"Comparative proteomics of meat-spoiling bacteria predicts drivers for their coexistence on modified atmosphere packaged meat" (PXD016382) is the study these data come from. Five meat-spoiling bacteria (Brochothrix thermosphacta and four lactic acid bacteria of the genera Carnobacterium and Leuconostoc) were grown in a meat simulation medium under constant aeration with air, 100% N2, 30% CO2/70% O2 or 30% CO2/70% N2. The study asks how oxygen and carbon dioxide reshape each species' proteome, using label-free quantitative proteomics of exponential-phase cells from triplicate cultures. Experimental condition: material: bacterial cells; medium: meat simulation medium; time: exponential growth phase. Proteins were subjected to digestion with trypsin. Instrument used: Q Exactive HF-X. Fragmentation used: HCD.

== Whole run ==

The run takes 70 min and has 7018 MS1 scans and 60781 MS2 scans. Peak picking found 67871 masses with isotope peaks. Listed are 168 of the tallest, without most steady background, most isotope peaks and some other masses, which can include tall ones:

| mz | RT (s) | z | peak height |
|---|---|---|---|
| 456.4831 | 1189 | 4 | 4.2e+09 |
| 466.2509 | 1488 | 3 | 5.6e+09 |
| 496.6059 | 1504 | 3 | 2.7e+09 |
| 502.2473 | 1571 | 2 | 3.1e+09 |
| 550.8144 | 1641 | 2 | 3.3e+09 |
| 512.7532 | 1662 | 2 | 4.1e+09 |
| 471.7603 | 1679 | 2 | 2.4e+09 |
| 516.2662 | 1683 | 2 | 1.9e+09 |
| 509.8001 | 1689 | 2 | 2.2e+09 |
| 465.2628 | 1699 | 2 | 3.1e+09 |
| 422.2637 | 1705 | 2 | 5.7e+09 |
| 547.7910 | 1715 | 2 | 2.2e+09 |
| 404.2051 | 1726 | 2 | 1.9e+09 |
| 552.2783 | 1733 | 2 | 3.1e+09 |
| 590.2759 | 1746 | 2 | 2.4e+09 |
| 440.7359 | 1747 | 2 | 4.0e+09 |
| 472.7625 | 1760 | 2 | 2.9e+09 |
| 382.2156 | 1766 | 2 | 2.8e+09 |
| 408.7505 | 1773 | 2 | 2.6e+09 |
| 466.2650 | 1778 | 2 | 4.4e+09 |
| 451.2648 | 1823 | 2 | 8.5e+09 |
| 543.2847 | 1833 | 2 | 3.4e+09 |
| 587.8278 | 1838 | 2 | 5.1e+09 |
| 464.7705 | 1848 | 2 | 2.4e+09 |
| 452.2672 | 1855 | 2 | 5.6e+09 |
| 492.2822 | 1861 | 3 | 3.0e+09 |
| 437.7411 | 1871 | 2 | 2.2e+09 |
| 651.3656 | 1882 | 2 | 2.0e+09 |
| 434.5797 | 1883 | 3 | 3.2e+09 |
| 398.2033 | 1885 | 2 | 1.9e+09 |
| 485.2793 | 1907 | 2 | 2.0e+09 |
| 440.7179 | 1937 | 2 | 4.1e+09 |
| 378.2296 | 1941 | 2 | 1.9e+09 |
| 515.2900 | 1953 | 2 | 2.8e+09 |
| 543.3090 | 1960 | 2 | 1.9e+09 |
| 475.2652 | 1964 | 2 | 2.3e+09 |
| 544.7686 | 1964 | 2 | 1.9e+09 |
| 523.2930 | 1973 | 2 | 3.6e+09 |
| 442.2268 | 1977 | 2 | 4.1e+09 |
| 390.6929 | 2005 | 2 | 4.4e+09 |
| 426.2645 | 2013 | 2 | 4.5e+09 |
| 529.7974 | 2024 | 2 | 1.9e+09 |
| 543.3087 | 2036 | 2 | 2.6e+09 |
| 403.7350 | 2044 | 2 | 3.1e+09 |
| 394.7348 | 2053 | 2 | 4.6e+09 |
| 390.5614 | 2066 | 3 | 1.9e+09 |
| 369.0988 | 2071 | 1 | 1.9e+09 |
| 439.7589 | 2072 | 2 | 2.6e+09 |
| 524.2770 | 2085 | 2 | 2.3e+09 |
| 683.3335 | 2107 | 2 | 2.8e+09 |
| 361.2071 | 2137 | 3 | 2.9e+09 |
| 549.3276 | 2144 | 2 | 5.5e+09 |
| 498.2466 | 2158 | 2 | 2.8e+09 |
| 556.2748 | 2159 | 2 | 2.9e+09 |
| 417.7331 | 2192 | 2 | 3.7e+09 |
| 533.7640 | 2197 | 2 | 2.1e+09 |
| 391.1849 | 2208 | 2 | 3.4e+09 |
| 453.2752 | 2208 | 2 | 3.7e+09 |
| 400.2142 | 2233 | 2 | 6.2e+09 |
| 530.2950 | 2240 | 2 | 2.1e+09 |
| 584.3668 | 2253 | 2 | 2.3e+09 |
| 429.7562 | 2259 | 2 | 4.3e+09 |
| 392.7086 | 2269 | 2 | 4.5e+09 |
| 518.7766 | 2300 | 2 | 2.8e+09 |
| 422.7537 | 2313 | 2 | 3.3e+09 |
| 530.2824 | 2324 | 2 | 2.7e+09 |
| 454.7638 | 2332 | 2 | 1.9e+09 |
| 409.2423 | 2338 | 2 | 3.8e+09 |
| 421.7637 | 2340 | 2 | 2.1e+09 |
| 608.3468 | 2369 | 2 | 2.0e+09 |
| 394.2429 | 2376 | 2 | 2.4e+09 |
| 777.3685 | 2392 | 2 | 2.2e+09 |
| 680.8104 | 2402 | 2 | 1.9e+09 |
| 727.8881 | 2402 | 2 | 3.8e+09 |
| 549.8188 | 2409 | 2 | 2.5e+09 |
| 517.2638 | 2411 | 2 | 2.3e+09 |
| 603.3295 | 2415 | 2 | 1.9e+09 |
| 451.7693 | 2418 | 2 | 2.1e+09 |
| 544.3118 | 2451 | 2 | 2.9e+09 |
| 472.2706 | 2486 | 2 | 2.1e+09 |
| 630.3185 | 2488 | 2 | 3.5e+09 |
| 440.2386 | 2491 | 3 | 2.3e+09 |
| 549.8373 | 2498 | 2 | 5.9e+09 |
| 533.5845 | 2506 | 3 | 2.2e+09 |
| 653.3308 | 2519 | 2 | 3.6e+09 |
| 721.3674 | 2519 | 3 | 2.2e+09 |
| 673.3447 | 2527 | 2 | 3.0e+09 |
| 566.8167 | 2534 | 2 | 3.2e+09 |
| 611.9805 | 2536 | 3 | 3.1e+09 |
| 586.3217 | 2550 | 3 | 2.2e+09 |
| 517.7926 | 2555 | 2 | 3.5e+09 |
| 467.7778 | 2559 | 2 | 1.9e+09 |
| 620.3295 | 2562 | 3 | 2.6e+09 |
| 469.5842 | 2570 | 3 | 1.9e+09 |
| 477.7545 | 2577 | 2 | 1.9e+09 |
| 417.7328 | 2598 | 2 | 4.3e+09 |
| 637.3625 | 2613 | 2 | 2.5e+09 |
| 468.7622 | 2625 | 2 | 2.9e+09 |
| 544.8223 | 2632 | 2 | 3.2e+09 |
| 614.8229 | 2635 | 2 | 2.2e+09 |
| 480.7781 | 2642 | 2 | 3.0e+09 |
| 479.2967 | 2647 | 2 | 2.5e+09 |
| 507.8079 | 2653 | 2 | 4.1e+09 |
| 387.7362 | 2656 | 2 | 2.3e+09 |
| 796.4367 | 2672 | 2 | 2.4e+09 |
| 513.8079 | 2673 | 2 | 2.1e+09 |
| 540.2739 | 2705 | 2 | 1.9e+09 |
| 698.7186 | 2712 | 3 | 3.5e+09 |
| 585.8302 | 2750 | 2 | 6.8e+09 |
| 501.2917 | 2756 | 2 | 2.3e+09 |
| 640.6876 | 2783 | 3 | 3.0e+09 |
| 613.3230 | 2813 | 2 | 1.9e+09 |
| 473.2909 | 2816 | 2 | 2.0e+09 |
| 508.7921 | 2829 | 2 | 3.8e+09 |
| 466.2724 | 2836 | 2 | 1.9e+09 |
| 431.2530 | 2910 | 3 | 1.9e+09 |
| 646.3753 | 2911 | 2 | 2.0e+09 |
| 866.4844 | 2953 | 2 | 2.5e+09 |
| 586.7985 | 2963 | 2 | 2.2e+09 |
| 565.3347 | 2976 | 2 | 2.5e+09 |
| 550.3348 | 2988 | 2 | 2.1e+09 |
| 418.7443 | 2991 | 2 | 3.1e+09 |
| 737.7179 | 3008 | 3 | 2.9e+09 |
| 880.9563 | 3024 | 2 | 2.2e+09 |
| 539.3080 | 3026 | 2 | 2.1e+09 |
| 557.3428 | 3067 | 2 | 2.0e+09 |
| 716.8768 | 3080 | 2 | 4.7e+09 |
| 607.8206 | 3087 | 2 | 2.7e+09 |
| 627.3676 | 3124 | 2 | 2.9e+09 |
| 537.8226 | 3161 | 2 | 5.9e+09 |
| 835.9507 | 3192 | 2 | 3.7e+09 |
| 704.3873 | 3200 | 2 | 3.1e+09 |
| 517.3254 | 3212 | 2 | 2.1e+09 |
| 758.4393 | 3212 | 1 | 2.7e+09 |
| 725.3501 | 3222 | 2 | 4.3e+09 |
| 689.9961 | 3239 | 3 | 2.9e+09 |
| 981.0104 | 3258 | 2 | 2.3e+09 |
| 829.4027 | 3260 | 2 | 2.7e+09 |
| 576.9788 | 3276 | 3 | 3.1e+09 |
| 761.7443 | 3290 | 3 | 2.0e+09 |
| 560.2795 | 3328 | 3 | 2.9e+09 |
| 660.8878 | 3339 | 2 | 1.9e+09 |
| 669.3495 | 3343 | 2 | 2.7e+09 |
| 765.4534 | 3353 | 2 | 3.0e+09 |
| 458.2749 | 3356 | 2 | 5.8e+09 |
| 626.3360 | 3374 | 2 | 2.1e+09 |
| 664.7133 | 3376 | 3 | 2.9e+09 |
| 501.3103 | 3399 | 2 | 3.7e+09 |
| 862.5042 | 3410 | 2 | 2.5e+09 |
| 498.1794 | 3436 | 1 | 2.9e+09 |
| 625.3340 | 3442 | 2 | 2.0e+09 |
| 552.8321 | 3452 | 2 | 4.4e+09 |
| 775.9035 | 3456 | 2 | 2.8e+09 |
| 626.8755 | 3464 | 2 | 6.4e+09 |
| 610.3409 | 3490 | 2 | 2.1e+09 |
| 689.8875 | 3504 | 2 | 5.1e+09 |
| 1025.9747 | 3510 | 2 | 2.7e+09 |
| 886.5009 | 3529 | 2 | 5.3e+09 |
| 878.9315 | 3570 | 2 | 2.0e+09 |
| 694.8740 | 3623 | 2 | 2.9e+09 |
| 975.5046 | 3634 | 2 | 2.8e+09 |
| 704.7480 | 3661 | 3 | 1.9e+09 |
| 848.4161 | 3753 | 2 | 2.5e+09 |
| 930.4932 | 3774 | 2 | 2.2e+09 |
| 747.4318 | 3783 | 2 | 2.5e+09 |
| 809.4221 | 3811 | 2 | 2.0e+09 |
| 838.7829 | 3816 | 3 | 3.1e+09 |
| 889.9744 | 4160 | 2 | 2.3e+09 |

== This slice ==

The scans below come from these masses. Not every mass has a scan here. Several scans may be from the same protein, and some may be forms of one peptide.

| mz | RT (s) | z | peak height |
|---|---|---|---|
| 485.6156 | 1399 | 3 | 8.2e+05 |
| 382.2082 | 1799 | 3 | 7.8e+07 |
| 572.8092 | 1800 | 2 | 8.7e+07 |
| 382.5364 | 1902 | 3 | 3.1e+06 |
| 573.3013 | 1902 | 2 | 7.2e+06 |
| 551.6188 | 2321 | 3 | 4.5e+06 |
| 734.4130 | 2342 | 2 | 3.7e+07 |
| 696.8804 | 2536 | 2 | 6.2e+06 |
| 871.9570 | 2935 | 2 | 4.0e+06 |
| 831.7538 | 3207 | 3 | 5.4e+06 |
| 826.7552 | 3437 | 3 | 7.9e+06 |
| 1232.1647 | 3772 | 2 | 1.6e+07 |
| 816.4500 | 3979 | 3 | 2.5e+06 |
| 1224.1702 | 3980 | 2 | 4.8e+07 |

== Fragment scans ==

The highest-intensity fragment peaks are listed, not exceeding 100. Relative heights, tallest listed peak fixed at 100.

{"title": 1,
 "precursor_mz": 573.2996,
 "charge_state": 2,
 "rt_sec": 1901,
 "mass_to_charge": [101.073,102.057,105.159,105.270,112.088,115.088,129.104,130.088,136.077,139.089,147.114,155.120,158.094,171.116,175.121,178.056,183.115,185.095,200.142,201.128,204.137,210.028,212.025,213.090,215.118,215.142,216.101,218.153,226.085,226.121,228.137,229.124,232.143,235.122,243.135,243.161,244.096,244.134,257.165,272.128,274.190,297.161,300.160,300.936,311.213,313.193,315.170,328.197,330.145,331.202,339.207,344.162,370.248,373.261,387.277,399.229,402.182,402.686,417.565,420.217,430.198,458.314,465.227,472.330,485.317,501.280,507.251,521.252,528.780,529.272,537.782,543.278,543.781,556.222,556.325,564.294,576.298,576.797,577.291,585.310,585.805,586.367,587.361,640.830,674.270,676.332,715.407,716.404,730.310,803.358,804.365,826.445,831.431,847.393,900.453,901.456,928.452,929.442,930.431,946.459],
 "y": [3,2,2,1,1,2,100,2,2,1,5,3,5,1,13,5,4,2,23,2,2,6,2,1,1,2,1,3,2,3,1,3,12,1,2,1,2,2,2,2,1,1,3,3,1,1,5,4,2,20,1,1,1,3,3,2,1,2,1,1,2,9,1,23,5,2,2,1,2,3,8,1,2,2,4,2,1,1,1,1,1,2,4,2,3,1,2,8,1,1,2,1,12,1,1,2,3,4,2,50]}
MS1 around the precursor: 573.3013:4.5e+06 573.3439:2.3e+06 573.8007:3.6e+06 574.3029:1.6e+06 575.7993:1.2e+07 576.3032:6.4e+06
Marked peaks: 102.06 is E immonium | 112.09 is R-NH3 immonium | 183.12 is b2-NH3 | 200.14 is b2 | 297.16 is b3-H2O | 315.17 is b3 | 373.26 is y3 | 430.20 is b4 | 465.23 is b8 2+ | 472.33 is y4 | 528.78 is y9-H2O 2+ | 529.27 is y9-NH3 2+ | 537.78 is y9 2+ | 564.29 is p-H2O 2+ | 587.36 is y5 | 674.27 is b6 | 716.40 is y6 | 831.43 is y7 | 928.45 is y8-H2O | 929.44 is b8 | 946.46 is y8
Assignment: AKN[+0.9840]DEDVRVV [secure]
From: Stress response regulator gls24 homolog (KII88_06070, A0AB35FZJ8)

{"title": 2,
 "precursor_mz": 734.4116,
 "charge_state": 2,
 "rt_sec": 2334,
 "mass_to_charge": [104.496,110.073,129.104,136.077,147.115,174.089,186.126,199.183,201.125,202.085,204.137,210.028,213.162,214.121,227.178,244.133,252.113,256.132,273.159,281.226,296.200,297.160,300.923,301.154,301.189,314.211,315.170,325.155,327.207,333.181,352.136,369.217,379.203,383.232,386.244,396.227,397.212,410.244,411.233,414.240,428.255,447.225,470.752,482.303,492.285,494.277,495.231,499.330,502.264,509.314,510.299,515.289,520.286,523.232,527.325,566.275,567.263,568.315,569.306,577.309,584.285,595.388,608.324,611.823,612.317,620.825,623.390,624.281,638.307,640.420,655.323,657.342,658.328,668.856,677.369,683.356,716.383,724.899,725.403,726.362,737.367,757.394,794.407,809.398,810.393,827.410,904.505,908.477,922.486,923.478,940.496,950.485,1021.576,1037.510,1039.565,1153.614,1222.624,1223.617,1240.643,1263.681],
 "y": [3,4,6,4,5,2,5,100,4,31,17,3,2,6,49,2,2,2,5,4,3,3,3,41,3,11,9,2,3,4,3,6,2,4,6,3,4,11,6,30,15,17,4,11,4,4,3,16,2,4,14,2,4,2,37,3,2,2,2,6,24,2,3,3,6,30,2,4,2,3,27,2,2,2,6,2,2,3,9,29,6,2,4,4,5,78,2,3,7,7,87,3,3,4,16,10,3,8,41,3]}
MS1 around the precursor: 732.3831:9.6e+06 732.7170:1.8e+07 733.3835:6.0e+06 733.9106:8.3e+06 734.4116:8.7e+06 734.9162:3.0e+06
Marked peaks: -
Assignment: no confident match

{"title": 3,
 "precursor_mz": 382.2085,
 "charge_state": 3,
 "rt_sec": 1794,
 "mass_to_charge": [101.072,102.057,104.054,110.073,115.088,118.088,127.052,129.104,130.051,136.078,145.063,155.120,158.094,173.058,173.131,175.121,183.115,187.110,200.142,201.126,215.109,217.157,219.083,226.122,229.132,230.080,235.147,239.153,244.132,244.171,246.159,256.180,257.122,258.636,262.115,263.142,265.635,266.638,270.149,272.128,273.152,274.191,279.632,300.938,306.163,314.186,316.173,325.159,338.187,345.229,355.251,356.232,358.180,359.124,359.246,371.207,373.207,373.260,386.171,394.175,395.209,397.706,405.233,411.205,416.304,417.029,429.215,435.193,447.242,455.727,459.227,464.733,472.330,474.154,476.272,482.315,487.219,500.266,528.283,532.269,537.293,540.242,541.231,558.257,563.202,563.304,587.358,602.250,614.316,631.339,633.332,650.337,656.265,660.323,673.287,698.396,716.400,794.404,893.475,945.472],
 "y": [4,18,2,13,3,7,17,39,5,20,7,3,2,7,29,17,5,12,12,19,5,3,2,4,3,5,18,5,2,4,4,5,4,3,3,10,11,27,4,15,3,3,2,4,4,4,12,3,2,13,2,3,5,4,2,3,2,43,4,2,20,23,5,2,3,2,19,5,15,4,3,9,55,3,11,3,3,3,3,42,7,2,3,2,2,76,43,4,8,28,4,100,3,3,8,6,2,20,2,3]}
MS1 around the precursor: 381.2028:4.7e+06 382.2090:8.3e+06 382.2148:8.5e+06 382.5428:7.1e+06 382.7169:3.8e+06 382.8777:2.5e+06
Compared with scan 1, this peptide measures about 0.98 Da lighter. Shared peaks include scan 1's b2, y3, y4, y5 and y6. Shifted by that mass, divided by the ion's charge: scan 1's b3 to 314.19, b4 to 429.22, b6 to 673.29, b8 2+ to 464.73, y8 to 945.47.
Marked peaks: 102.06 is E immonium | 118.09 is y1 | 183.12 is b2-NH3 | 200.14 is b2 | 215.11 is b4 2+ | 217.16 is y2 | 279.63 is b5 2+ | 314.19 is b3 | 355.25 is y3-H2O | 356.23 is y3-NH3 | 359.12 is internal NDE | 371.21 is internal DVR | 373.26 is y3 | 411.21 is b4-H2O | 429.22 is b4 | 455.73 is b8-H2O 2+ | 464.73 is b8 2+ | 472.33 is y4 | 474.15 is internal NDED | 487.22 is internal KNDE | 528.28 is y9-H2O 2+ | 537.29 is y9 2+ | 540.24 is b5-H2O | 541.23 is b5-NH3 | 558.26 is b5 | 587.36 is y5 | 656.27 is b6-NH3 | 673.29 is b6 | 698.40 is y6-H2O | 716.40 is y6 | 945.47 is y8
Assignment: AKNDEDVRVV [secure]
From: Stress response regulator gls24 homolog (KII88_06070, A0AB35FZJ8)

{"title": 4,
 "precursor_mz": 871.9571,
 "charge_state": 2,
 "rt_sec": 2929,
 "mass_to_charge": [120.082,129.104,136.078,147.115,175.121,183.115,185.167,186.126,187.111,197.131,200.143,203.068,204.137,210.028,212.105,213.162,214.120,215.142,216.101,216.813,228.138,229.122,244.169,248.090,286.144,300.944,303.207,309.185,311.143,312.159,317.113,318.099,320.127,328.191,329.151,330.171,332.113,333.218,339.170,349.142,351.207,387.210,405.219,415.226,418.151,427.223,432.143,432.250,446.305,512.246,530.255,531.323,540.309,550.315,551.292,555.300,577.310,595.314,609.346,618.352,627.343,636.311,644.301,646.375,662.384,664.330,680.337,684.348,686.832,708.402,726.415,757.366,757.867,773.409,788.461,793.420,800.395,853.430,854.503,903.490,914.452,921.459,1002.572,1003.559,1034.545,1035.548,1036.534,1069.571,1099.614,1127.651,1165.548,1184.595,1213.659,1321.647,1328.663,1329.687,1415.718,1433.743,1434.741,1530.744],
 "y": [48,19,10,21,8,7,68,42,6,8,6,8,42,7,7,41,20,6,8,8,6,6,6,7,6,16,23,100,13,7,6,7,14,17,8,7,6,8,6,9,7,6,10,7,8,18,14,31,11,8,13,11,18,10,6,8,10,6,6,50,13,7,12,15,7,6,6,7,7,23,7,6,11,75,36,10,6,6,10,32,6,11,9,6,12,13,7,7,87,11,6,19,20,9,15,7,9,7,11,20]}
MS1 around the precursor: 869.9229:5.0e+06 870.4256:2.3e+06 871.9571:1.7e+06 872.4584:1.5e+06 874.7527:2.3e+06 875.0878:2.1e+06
Marked peaks: 129.10 is y1-H2O | 147.12 is y1 | 185.17 is a2 | 186.13 is y2-H2O | 187.11 is y2-NH3 | 204.14 is y2 | 213.16 is b2 | 286.14 is internal DGI | 303.21 is y3 | 312.16 is internal PVD | 317.11 is internal SDN | 318.10 is internal N[+0.9840]SD | 328.19 is b3 | 415.23 is b4 | 432.14 is internal N[+0.9840]SDN | 432.25 is y4 | 512.25 is b5-H2O | 530.26 is b5 | 531.32 is y5 | 550.32 is y11 2+ | 618.35 is y6 | 644.30 is b6 | 757.37 is y15-NH3 2+ | 757.87 is y15-NH3 2+ isotope | 788.46 is y8 | 903.49 is y9 | 1099.61 is y11 | 1213.66 is y12 | 1415.72 is y14 | 1530.74 is y15
Assignment: IVN[+0.9840]SDNPVDGISVEVGK [secure]
From: Stress response regulator gls24 homolog (KII88_06070, A0AB35FZJ8)

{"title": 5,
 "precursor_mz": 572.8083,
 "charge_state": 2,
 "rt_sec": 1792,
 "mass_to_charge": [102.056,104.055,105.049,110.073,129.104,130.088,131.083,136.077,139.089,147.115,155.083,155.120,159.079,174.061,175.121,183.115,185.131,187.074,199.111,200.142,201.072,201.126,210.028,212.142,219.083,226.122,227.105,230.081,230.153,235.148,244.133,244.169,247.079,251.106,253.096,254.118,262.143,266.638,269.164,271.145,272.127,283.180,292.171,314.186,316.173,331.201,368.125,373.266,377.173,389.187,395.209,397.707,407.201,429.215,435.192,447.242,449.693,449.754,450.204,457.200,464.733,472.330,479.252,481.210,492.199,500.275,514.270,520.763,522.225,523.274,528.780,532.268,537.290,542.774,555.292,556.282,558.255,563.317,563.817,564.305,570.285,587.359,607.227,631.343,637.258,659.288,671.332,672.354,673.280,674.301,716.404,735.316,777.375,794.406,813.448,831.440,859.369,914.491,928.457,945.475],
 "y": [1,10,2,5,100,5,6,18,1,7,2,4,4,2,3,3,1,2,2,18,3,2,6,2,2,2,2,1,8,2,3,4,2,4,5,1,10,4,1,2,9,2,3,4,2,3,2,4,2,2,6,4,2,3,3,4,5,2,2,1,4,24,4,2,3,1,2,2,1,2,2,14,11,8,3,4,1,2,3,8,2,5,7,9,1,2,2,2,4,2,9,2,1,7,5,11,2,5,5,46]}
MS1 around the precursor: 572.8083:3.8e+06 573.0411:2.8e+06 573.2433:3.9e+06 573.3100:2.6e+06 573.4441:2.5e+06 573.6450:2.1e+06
The same neutral mass as scan 3, at another charge and at about the same time. Shared peaks include that scan's b4, b5, b8 2+, y4, y5, y6, y8 and y9 2+.
Marked peaks: 102.06 is E immonium | 183.12 is b2-NH3 | 200.14 is b2 | 314.19 is b3 | 429.22 is b4 | 464.73 is b8 2+ | 472.33 is y4 | 514.27 is b9 2+ | 528.78 is y9-NH3 2+ | 537.29 is y9 2+ | 558.26 is b5 | 587.36 is y5 | 716.40 is y6 | 928.46 is b8 | 945.48 is y8
Assignment: AKNDEDVRVV [secure]
From: Stress response regulator gls24 homolog (KII88_06070, A0AB35FZJ8)

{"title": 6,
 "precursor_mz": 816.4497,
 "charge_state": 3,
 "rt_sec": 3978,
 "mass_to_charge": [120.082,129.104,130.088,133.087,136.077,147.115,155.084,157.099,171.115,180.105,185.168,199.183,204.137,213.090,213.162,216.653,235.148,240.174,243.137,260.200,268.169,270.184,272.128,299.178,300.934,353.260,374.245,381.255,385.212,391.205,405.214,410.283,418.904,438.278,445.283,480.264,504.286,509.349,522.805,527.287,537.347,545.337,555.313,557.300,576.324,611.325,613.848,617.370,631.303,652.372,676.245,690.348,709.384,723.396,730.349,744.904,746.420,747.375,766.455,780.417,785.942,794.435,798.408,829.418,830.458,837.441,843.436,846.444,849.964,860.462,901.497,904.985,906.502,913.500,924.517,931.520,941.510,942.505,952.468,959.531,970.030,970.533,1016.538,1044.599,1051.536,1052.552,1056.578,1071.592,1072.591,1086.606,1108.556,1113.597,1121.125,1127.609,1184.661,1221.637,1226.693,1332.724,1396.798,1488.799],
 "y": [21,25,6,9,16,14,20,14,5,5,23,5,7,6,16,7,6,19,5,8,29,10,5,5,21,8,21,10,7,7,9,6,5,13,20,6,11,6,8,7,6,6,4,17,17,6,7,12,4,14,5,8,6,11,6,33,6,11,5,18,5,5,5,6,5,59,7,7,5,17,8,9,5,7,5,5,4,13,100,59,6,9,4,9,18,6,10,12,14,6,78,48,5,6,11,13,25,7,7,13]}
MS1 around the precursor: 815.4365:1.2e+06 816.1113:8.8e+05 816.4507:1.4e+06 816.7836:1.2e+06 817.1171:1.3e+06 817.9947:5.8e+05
Marked peaks: 120.08 is F immonium | 129.10 is y1-H2O | 130.09 is y1-NH3 | 136.08 is Y immonium | 147.12 is y1 | 155.08 is internal PG | 157.10 is internal GV | 171.12 is internal IG | 185.17 is a2 | 213.16 is b2 | 243.14 is internal IE | 260.20 is y2 | 268.17 is internal PGL | 270.18 is b3 | 272.13 is internal GVD | 374.25 is y3 | 381.26 is internal PGLL | 385.21 is internal LGVD | 438.28 is internal PGLLG | 445.28 is y4 | 504.29 is b5 | 537.35 is internal PGLLGV | 576.32 is y5 | 611.33 is y12 2+ | 617.37 is b6 | 723.40 is y6 | 744.90 is y15 2+ | 746.42 is b7 | 780.42 is y7 | 794.44 is y16 2+ | 837.44 is y8 | 843.44 is b8-NH3 | 860.46 is b8 | 941.51 is b9-H2O | 942.51 is b9-NH3 | 952.47 is y9 | 959.53 is b9 | 1051.54 is y10 | 1056.58 is b10 | 1108.56 is y11 | 1113.60 is b11 | 1221.64 is y12 | 1226.69 is b12 | 1396.80 is b14 | 1488.80 is y15
Assignment: VIGYAIENVPGLLGVDGGFMANIK [secure]
From: Stress response regulator gls24 homolog (KII88_06070, A0AB35FZJ8)
Further peaks fit a co-eluting peptide: TTLSHLLTGFLM[+15.9949]PDAGDILLDGK (3+, m/z 815.43): 204.14 is y2 | 545.34 is y5 | 766.46 is b7 | 1016.54 is y10 | 1071.59 is b10

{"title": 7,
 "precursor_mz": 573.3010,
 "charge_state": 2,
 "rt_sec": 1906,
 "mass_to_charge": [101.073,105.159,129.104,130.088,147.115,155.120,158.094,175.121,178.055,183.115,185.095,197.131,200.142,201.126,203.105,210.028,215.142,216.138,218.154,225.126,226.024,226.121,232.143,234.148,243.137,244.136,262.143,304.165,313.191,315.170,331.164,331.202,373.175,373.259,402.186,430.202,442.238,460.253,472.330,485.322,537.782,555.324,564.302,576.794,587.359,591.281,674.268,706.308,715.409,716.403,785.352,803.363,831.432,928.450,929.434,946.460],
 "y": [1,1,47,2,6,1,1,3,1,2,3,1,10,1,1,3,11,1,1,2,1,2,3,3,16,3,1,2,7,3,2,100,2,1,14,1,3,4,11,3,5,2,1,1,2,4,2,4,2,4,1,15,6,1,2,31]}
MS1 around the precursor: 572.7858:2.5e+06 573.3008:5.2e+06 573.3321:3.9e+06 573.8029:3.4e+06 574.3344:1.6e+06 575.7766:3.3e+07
Same precursor as scan 1 and at about the same time. Shared peaks include scan 1's b6, y3, y4, y5, y6, y7, y8 and y9 2+.
Marked peaks: 183.12 is b2-NH3 | 200.14 is b2 | 315.17 is b3 | 373.26 is y3 | 430.20 is b4 | 472.33 is y4 | 537.78 is y9 2+ | 587.36 is y5 | 674.27 is b6 | 716.40 is y6 | 831.43 is y7 | 928.45 is y8-H2O | 946.46 is y8
Assignment: AKN[+0.9840]DEDVRVV [secure]
From: Stress response regulator gls24 homolog (KII88_06070, A0AB35FZJ8)

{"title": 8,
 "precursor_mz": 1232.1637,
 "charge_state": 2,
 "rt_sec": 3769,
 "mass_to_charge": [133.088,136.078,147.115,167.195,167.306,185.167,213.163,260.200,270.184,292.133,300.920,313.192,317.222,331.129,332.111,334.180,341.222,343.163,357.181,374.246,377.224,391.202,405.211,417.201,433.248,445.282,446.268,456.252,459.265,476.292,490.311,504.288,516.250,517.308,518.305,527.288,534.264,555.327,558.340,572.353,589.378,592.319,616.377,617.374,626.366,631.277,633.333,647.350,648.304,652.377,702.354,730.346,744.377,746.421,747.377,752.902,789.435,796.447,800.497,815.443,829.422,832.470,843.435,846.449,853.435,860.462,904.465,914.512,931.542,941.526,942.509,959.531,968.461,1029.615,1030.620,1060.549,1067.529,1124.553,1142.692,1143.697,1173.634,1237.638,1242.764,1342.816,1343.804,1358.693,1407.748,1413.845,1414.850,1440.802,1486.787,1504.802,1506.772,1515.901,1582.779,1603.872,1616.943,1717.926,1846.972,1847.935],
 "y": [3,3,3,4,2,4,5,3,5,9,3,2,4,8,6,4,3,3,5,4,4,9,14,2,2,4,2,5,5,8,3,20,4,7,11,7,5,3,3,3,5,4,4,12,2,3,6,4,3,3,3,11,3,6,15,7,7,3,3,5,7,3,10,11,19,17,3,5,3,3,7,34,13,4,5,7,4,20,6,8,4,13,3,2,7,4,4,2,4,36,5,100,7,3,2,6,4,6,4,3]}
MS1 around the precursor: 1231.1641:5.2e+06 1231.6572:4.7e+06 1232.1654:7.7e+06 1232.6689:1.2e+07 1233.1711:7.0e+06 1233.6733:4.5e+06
Compared with scan 6, the neutral mass is about 15.99 Da heavier. Shared peaks include scan 6's b6, b7, b8, b9, y1, y2, y3 and y4. Moved by the same mass: scan 6's y5 to 592.32, y8 to 853.44, y9 to 968.46, y10 to 1067.53, y11 to 1124.55.
Marked peaks: 136.08 is Y immonium | 147.12 is y1 | 185.17 is a2 | 213.16 is b2 | 260.20 is y2 | 270.18 is b3 | 292.13 is internal GYA | 334.18 is internal IGY | 341.22 is internal GLLG | 343.16 is internal ENV | 357.18 is internal IEN | 374.25 is y3 | 433.25 is b4 | 445.28 is y4 | 456.25 is internal IENV | 476.29 is a5 | 504.29 is b5 | 589.38 is a6 | 592.32 is y5 | 617.37 is b6 | 746.42 is b7 | 752.90 is y15 2+ | 789.44 is y8-CH4SO | 832.47 is a8 | 843.44 is b8-NH3 | 853.44 is y8 | 860.46 is b8 | 904.47 is y9-CH4SO | 931.54 is a9 | 941.53 is b9-H2O | 942.51 is b9-NH3 | 959.53 is b9 | 968.46 is y9 | 1060.55 is y11-CH4SO | 1067.53 is y10 | 1124.55 is y11 | 1173.63 is y23-H2O 2+ | 1237.64 is y12 | 1407.75 is y14 | 1440.80 is y15-CH4SO | 1486.79 is y15-H2O | 1504.80 is y15 | 1603.87 is y16 | 1717.93 is y17 | 1846.97 is y18
Assignment: VIGYAIENVPGLLGVDGGFM[+15.9949]ANIK [secure]
From: Stress response regulator gls24 homolog (KII88_06070, A0AB35FZJ8)
Further peaks fit a co-eluting peptide: TNDIAGDGTTTATVLTQAIVAEGLK (2+, m/z 1230.66): 317.22 is y3 | 331.13 is b3 | 446.27 is y4 | 517.31 is y5 | 616.38 is y6 | 800.50 is y8 | 1142.69 is y11 | 1342.82 is y13 | 1413.85 is y14

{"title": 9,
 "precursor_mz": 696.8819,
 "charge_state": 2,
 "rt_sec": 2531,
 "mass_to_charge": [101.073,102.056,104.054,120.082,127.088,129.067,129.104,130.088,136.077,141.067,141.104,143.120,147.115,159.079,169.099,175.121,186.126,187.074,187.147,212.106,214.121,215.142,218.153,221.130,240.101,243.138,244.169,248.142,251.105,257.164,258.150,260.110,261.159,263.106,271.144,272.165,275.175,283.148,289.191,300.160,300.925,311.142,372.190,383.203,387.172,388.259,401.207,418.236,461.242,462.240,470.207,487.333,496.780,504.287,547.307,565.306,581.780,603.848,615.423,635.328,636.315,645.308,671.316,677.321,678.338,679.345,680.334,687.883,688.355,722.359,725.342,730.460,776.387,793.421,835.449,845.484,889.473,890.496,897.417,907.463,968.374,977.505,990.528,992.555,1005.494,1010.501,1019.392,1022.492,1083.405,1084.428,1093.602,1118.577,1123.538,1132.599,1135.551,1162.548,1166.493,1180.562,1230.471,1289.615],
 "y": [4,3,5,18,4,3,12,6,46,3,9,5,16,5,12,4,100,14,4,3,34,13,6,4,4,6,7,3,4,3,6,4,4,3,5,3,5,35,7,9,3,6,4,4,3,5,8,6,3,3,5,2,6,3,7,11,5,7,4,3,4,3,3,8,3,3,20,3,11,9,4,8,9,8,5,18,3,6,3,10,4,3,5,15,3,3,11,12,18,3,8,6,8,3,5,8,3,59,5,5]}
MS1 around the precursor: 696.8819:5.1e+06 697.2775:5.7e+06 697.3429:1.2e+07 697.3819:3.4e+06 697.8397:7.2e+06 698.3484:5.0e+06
Marked peaks: 101.07 is Q immonium | 102.06 is E immonium | 120.08 is F immonium | 129.10 is y1-H2O | 130.09 is y1-NH3 | 147.12 is y1 | 159.08 is a2 | 187.07 is b2 | 257.16 is y2-H2O | 258.15 is y2-NH3 | 272.17 is a3 | 275.18 is y2 | 300.16 is b3 | 388.26 is y3 | 401.21 is b4 | 487.33 is y4 | 496.78 is y8 2+ | 547.31 is y9 2+ | 603.85 is y10 2+ | 615.42 is y5 | 687.88 is p-H2O 2+ | 730.46 is y6 | 845.48 is y7 | 977.51 is a9 | 992.56 is y8 | 1005.49 is b9 | 1093.60 is y9 | 1118.58 is b10
Assignment: GELTFN[+0.9840]DKVIQK [secure]
From: Stress response regulator gls24 homolog (KII88_06070, A0AB35FZJ8)

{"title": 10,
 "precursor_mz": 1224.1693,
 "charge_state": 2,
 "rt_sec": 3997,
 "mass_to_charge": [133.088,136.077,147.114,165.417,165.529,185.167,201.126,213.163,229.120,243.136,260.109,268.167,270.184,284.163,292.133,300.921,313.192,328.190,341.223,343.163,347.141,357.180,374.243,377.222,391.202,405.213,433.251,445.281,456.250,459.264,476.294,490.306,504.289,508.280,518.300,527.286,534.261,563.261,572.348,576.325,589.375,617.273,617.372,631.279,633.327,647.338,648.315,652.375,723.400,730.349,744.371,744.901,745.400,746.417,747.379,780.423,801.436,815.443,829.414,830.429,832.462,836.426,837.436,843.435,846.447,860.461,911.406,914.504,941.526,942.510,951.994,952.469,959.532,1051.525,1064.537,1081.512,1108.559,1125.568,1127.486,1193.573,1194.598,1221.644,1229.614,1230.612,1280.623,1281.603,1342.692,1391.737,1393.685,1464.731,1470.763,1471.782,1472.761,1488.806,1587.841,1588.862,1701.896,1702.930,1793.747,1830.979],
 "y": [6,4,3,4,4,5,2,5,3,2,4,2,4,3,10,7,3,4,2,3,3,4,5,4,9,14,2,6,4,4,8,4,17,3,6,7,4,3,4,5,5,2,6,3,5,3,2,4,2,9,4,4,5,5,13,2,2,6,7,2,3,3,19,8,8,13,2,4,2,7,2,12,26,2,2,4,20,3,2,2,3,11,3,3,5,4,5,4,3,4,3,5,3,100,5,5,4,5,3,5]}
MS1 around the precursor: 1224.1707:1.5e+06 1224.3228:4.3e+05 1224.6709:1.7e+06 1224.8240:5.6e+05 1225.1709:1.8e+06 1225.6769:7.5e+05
Same neutral mass as scan 6, at another charge and at about the same time. Shared peaks include scan 6's y7, y8, y9, y10, y11, y12, y15 and y15 2+.
Marked peaks: 136.08 is Y immonium | 147.11 is y1 | 185.17 is a2 | 213.16 is b2 | 243.14 is internal IE | 268.17 is internal PGL | 270.18 is b3 | 292.13 is internal GYA | 341.22 is internal GLLG | 343.16 is internal ENV | 357.18 is internal IEN | 374.24 is y3 | 433.25 is b4 | 445.28 is y4 | 456.25 is internal IENV | 476.29 is a5 | 504.29 is b5 | 576.33 is y5 | 589.38 is a6 | 617.37 is b6 | 723.40 is y6 | 744.90 is y15 2+ | 745.40 is y15 2+ isotope | 746.42 is b7 | 780.42 is y7 | 832.46 is a8 | 837.44 is y8 | 843.44 is b8-NH3 | 860.46 is b8 | 941.53 is b9-H2O | 942.51 is b9-NH3 | 952.47 is y9 | 959.53 is b9 | 1051.53 is y10 | 1108.56 is y11 | 1221.64 is y12 | 1391.74 is y14 | 1471.78 is y15-NH3 | 1488.81 is y15 | 1701.90 is y17 | 1830.98 is y18
Assignment: VIGYAIENVPGLLGVDGGFMANIK [secure]
From: Stress response regulator gls24 homolog (KII88_06070, A0AB35FZJ8)

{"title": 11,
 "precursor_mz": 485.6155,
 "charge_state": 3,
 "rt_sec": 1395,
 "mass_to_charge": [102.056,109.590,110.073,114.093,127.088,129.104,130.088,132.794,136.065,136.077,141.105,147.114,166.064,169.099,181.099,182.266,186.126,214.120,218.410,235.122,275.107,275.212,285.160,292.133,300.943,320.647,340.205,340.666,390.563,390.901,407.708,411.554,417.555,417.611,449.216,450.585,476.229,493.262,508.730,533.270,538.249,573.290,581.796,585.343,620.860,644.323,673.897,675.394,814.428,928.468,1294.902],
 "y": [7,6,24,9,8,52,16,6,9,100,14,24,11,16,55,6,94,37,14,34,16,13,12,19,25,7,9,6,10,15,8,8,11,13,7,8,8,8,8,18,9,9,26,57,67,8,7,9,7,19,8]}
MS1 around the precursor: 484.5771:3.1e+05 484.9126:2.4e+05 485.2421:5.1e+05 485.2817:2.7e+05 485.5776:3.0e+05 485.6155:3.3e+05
Marked peaks: -
Assignment: none found

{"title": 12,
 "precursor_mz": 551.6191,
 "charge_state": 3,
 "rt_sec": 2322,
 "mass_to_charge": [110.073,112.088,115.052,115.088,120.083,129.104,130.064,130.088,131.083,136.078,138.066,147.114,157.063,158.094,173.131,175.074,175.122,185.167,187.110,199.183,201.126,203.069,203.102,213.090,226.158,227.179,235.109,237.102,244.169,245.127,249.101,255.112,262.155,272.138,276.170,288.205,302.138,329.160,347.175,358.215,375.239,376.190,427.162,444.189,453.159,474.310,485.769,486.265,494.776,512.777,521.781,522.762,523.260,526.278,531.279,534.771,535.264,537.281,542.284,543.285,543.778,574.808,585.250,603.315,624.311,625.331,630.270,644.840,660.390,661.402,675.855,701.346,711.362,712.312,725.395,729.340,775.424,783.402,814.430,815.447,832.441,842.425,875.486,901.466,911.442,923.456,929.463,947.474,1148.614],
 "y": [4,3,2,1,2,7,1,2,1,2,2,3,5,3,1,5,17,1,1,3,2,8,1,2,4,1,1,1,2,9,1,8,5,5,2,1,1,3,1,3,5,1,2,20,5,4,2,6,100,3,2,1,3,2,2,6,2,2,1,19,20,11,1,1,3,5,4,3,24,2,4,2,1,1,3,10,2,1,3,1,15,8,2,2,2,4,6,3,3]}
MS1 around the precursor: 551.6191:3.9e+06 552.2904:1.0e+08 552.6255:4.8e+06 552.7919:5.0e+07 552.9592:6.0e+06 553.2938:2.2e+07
Marked peaks: 120.08 is F immonium | 129.10 is y1-H2O | 130.09 is y1-NH3 | 147.11 is y1 | 175.07 is a2 | 203.07 is b2 | 302.14 is b3 | 376.19 is y3 | 523.26 is y4 | 526.28 is y9 2+ | 574.81 is y10 2+ | 624.31 is y5 | 625.33 is y11 2+ | 675.86 is y12 2+ | 725.40 is y13 2+ | 923.46 is y8 | 1148.61 is y10
Assignment: SDVTTPKGELTFNDK picked at isotope +1 [probable]
From: Stress response regulator gls24 homolog (KII88_06070, A0AB35FZJ8)

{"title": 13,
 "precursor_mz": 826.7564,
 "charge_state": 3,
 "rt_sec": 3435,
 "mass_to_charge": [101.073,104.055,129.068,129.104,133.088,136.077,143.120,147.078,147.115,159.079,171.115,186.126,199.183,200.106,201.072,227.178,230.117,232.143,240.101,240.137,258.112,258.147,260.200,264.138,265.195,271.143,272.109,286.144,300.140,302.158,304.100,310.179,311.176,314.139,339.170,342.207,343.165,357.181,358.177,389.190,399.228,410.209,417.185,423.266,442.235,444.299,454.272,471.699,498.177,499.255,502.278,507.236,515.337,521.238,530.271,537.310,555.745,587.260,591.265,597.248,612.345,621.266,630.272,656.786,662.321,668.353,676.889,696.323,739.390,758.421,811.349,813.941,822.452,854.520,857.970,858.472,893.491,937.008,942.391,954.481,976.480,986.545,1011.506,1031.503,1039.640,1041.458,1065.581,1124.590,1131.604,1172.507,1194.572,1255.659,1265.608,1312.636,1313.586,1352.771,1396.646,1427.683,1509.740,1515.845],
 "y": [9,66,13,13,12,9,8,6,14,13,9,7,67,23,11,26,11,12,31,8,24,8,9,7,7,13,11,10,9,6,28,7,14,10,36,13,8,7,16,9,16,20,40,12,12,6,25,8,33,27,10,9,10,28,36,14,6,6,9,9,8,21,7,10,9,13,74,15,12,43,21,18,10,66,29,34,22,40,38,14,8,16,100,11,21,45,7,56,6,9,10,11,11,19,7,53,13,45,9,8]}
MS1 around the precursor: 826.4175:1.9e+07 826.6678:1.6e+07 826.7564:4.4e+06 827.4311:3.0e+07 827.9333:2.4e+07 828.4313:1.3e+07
Marked peaks: 101.07 is Q immonium | 104.06 is M immonium | 129.10 is y1-H2O | 136.08 is Y immonium | 147.08 is y2-NH3 2+ | 147.12 is y1 | 230.12 is a2 | 240.10 is b2-H2O | 258.11 is b2 | 310.18 is y2 | 339.17 is b3-H2O | 357.18 is b3 | 410.21 is b4-H2O | 423.27 is y3 | 1031.50 is y9 | 1194.57 is y10 | 1265.61 is y11 | 1396.65 is y12 | 1509.74 is y13
Assignment: EQVAVDLNVIMAYGNNAHDIYK picked at isotope +1 [favoured]; EQVAVDLN[+0.9840]VIMAYGNNAHDIYK [outside chance]
The 1 Da shift has two readings: isotope or deamidation.
From: Stress response regulator gls24 homolog (KII88_06070, A0AB35FZJ8)

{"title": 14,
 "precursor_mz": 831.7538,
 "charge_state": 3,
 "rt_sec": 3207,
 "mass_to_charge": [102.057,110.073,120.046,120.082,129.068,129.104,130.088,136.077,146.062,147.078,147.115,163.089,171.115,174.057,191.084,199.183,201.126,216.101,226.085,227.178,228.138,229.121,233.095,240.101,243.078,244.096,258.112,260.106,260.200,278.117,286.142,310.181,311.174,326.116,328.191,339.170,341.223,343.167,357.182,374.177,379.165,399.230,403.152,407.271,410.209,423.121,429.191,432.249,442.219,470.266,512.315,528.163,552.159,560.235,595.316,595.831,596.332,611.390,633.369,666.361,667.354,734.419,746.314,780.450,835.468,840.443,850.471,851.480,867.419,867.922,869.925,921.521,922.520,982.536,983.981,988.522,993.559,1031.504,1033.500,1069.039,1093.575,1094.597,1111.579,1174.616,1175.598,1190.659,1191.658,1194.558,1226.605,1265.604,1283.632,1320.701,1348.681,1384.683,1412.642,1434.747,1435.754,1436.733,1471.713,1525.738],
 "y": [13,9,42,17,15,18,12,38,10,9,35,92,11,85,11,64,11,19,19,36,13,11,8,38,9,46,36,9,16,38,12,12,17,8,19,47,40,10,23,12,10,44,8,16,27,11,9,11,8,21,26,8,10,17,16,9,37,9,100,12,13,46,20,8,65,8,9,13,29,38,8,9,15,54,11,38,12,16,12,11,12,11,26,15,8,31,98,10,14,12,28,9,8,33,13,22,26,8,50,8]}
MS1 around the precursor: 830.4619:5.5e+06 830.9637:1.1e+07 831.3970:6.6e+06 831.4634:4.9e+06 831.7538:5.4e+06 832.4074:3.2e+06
Marked peaks: 102.06 is a1 | 110.07 is H immonium | 129.10 is y1-H2O | 130.09 is y1-NH3 | 136.08 is Y immonium | 147.08 is y2-NH3 2+ | 147.12 is y1 | 240.10 is b2-H2O | 258.11 is b2 | 310.18 is y2 | 339.17 is b3-H2O | 357.18 is b3 | 410.21 is b4-H2O | 869.93 is y15 2+ | 983.98 is y17 2+ | 1031.50 is y9 | 1069.04 is y19 2+ | 1194.56 is y10 | 1265.60 is y11 | 1412.64 is y12 | 1525.74 is y13
Assignment: EQVAVDLNVIM[+15.9949]AYGNNAHDIYK [secure]
From: Stress response regulator gls24 homolog (KII88_06070, A0AB35FZJ8)

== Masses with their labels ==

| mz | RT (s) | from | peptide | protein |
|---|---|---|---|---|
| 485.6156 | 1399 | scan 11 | unlabelled | - |
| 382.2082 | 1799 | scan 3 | AKNDEDVRVV | Stress response regulator gls24 homolog (A0AB35FZJ8) |
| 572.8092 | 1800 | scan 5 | AKNDEDVRVV | Stress response regulator gls24 homolog (A0AB35FZJ8) |
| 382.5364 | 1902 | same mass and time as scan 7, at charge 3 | AKN[+0.9840]DEDVRVV | Stress response regulator gls24 homolog (A0AB35FZJ8) |
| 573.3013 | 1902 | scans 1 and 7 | AKN[+0.9840]DEDVRVV | Stress response regulator gls24 homolog (A0AB35FZJ8) |
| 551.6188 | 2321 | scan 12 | SDVTTPKGELTFNDK picked at isotope +1 | Stress response regulator gls24 homolog (A0AB35FZJ8) |
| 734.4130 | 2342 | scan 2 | unlabelled | - |
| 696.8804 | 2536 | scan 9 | GELTFN[+0.9840]DKVIQK | Stress response regulator gls24 homolog (A0AB35FZJ8) |
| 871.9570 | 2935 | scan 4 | IVN[+0.9840]SDNPVDGISVEVGK | Stress response regulator gls24 homolog (A0AB35FZJ8) |
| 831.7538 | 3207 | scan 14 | EQVAVDLNVIM[+15.9949]AYGNNAHDIYK | Stress response regulator gls24 homolog (A0AB35FZJ8) |
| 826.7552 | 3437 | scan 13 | EQVAVDLNVIMAYGNNAHDIYK picked at isotope +1 (uncertain) | Stress response regulator gls24 homolog (A0AB35FZJ8) |
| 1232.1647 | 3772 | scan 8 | VIGYAIENVPGLLGVDGGFM[+15.9949]ANIK | Stress response regulator gls24 homolog (A0AB35FZJ8) |
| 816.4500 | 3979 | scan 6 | VIGYAIENVPGLLGVDGGFMANIK | Stress response regulator gls24 homolog (A0AB35FZJ8) |
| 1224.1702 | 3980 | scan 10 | VIGYAIENVPGLLGVDGGFMANIK | Stress response regulator gls24 homolog (A0AB35FZJ8) |

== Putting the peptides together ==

- Scans 1, 3, 4, 5, 6, 7, 8, 9, 10, 12, 13 and 14: 6 peptides of Stress response regulator gls24 homolog (KII88_06070, A0AB35FZJ8). These scans cover residues 11-53, 56-94 and 164-173 of its 173 residues.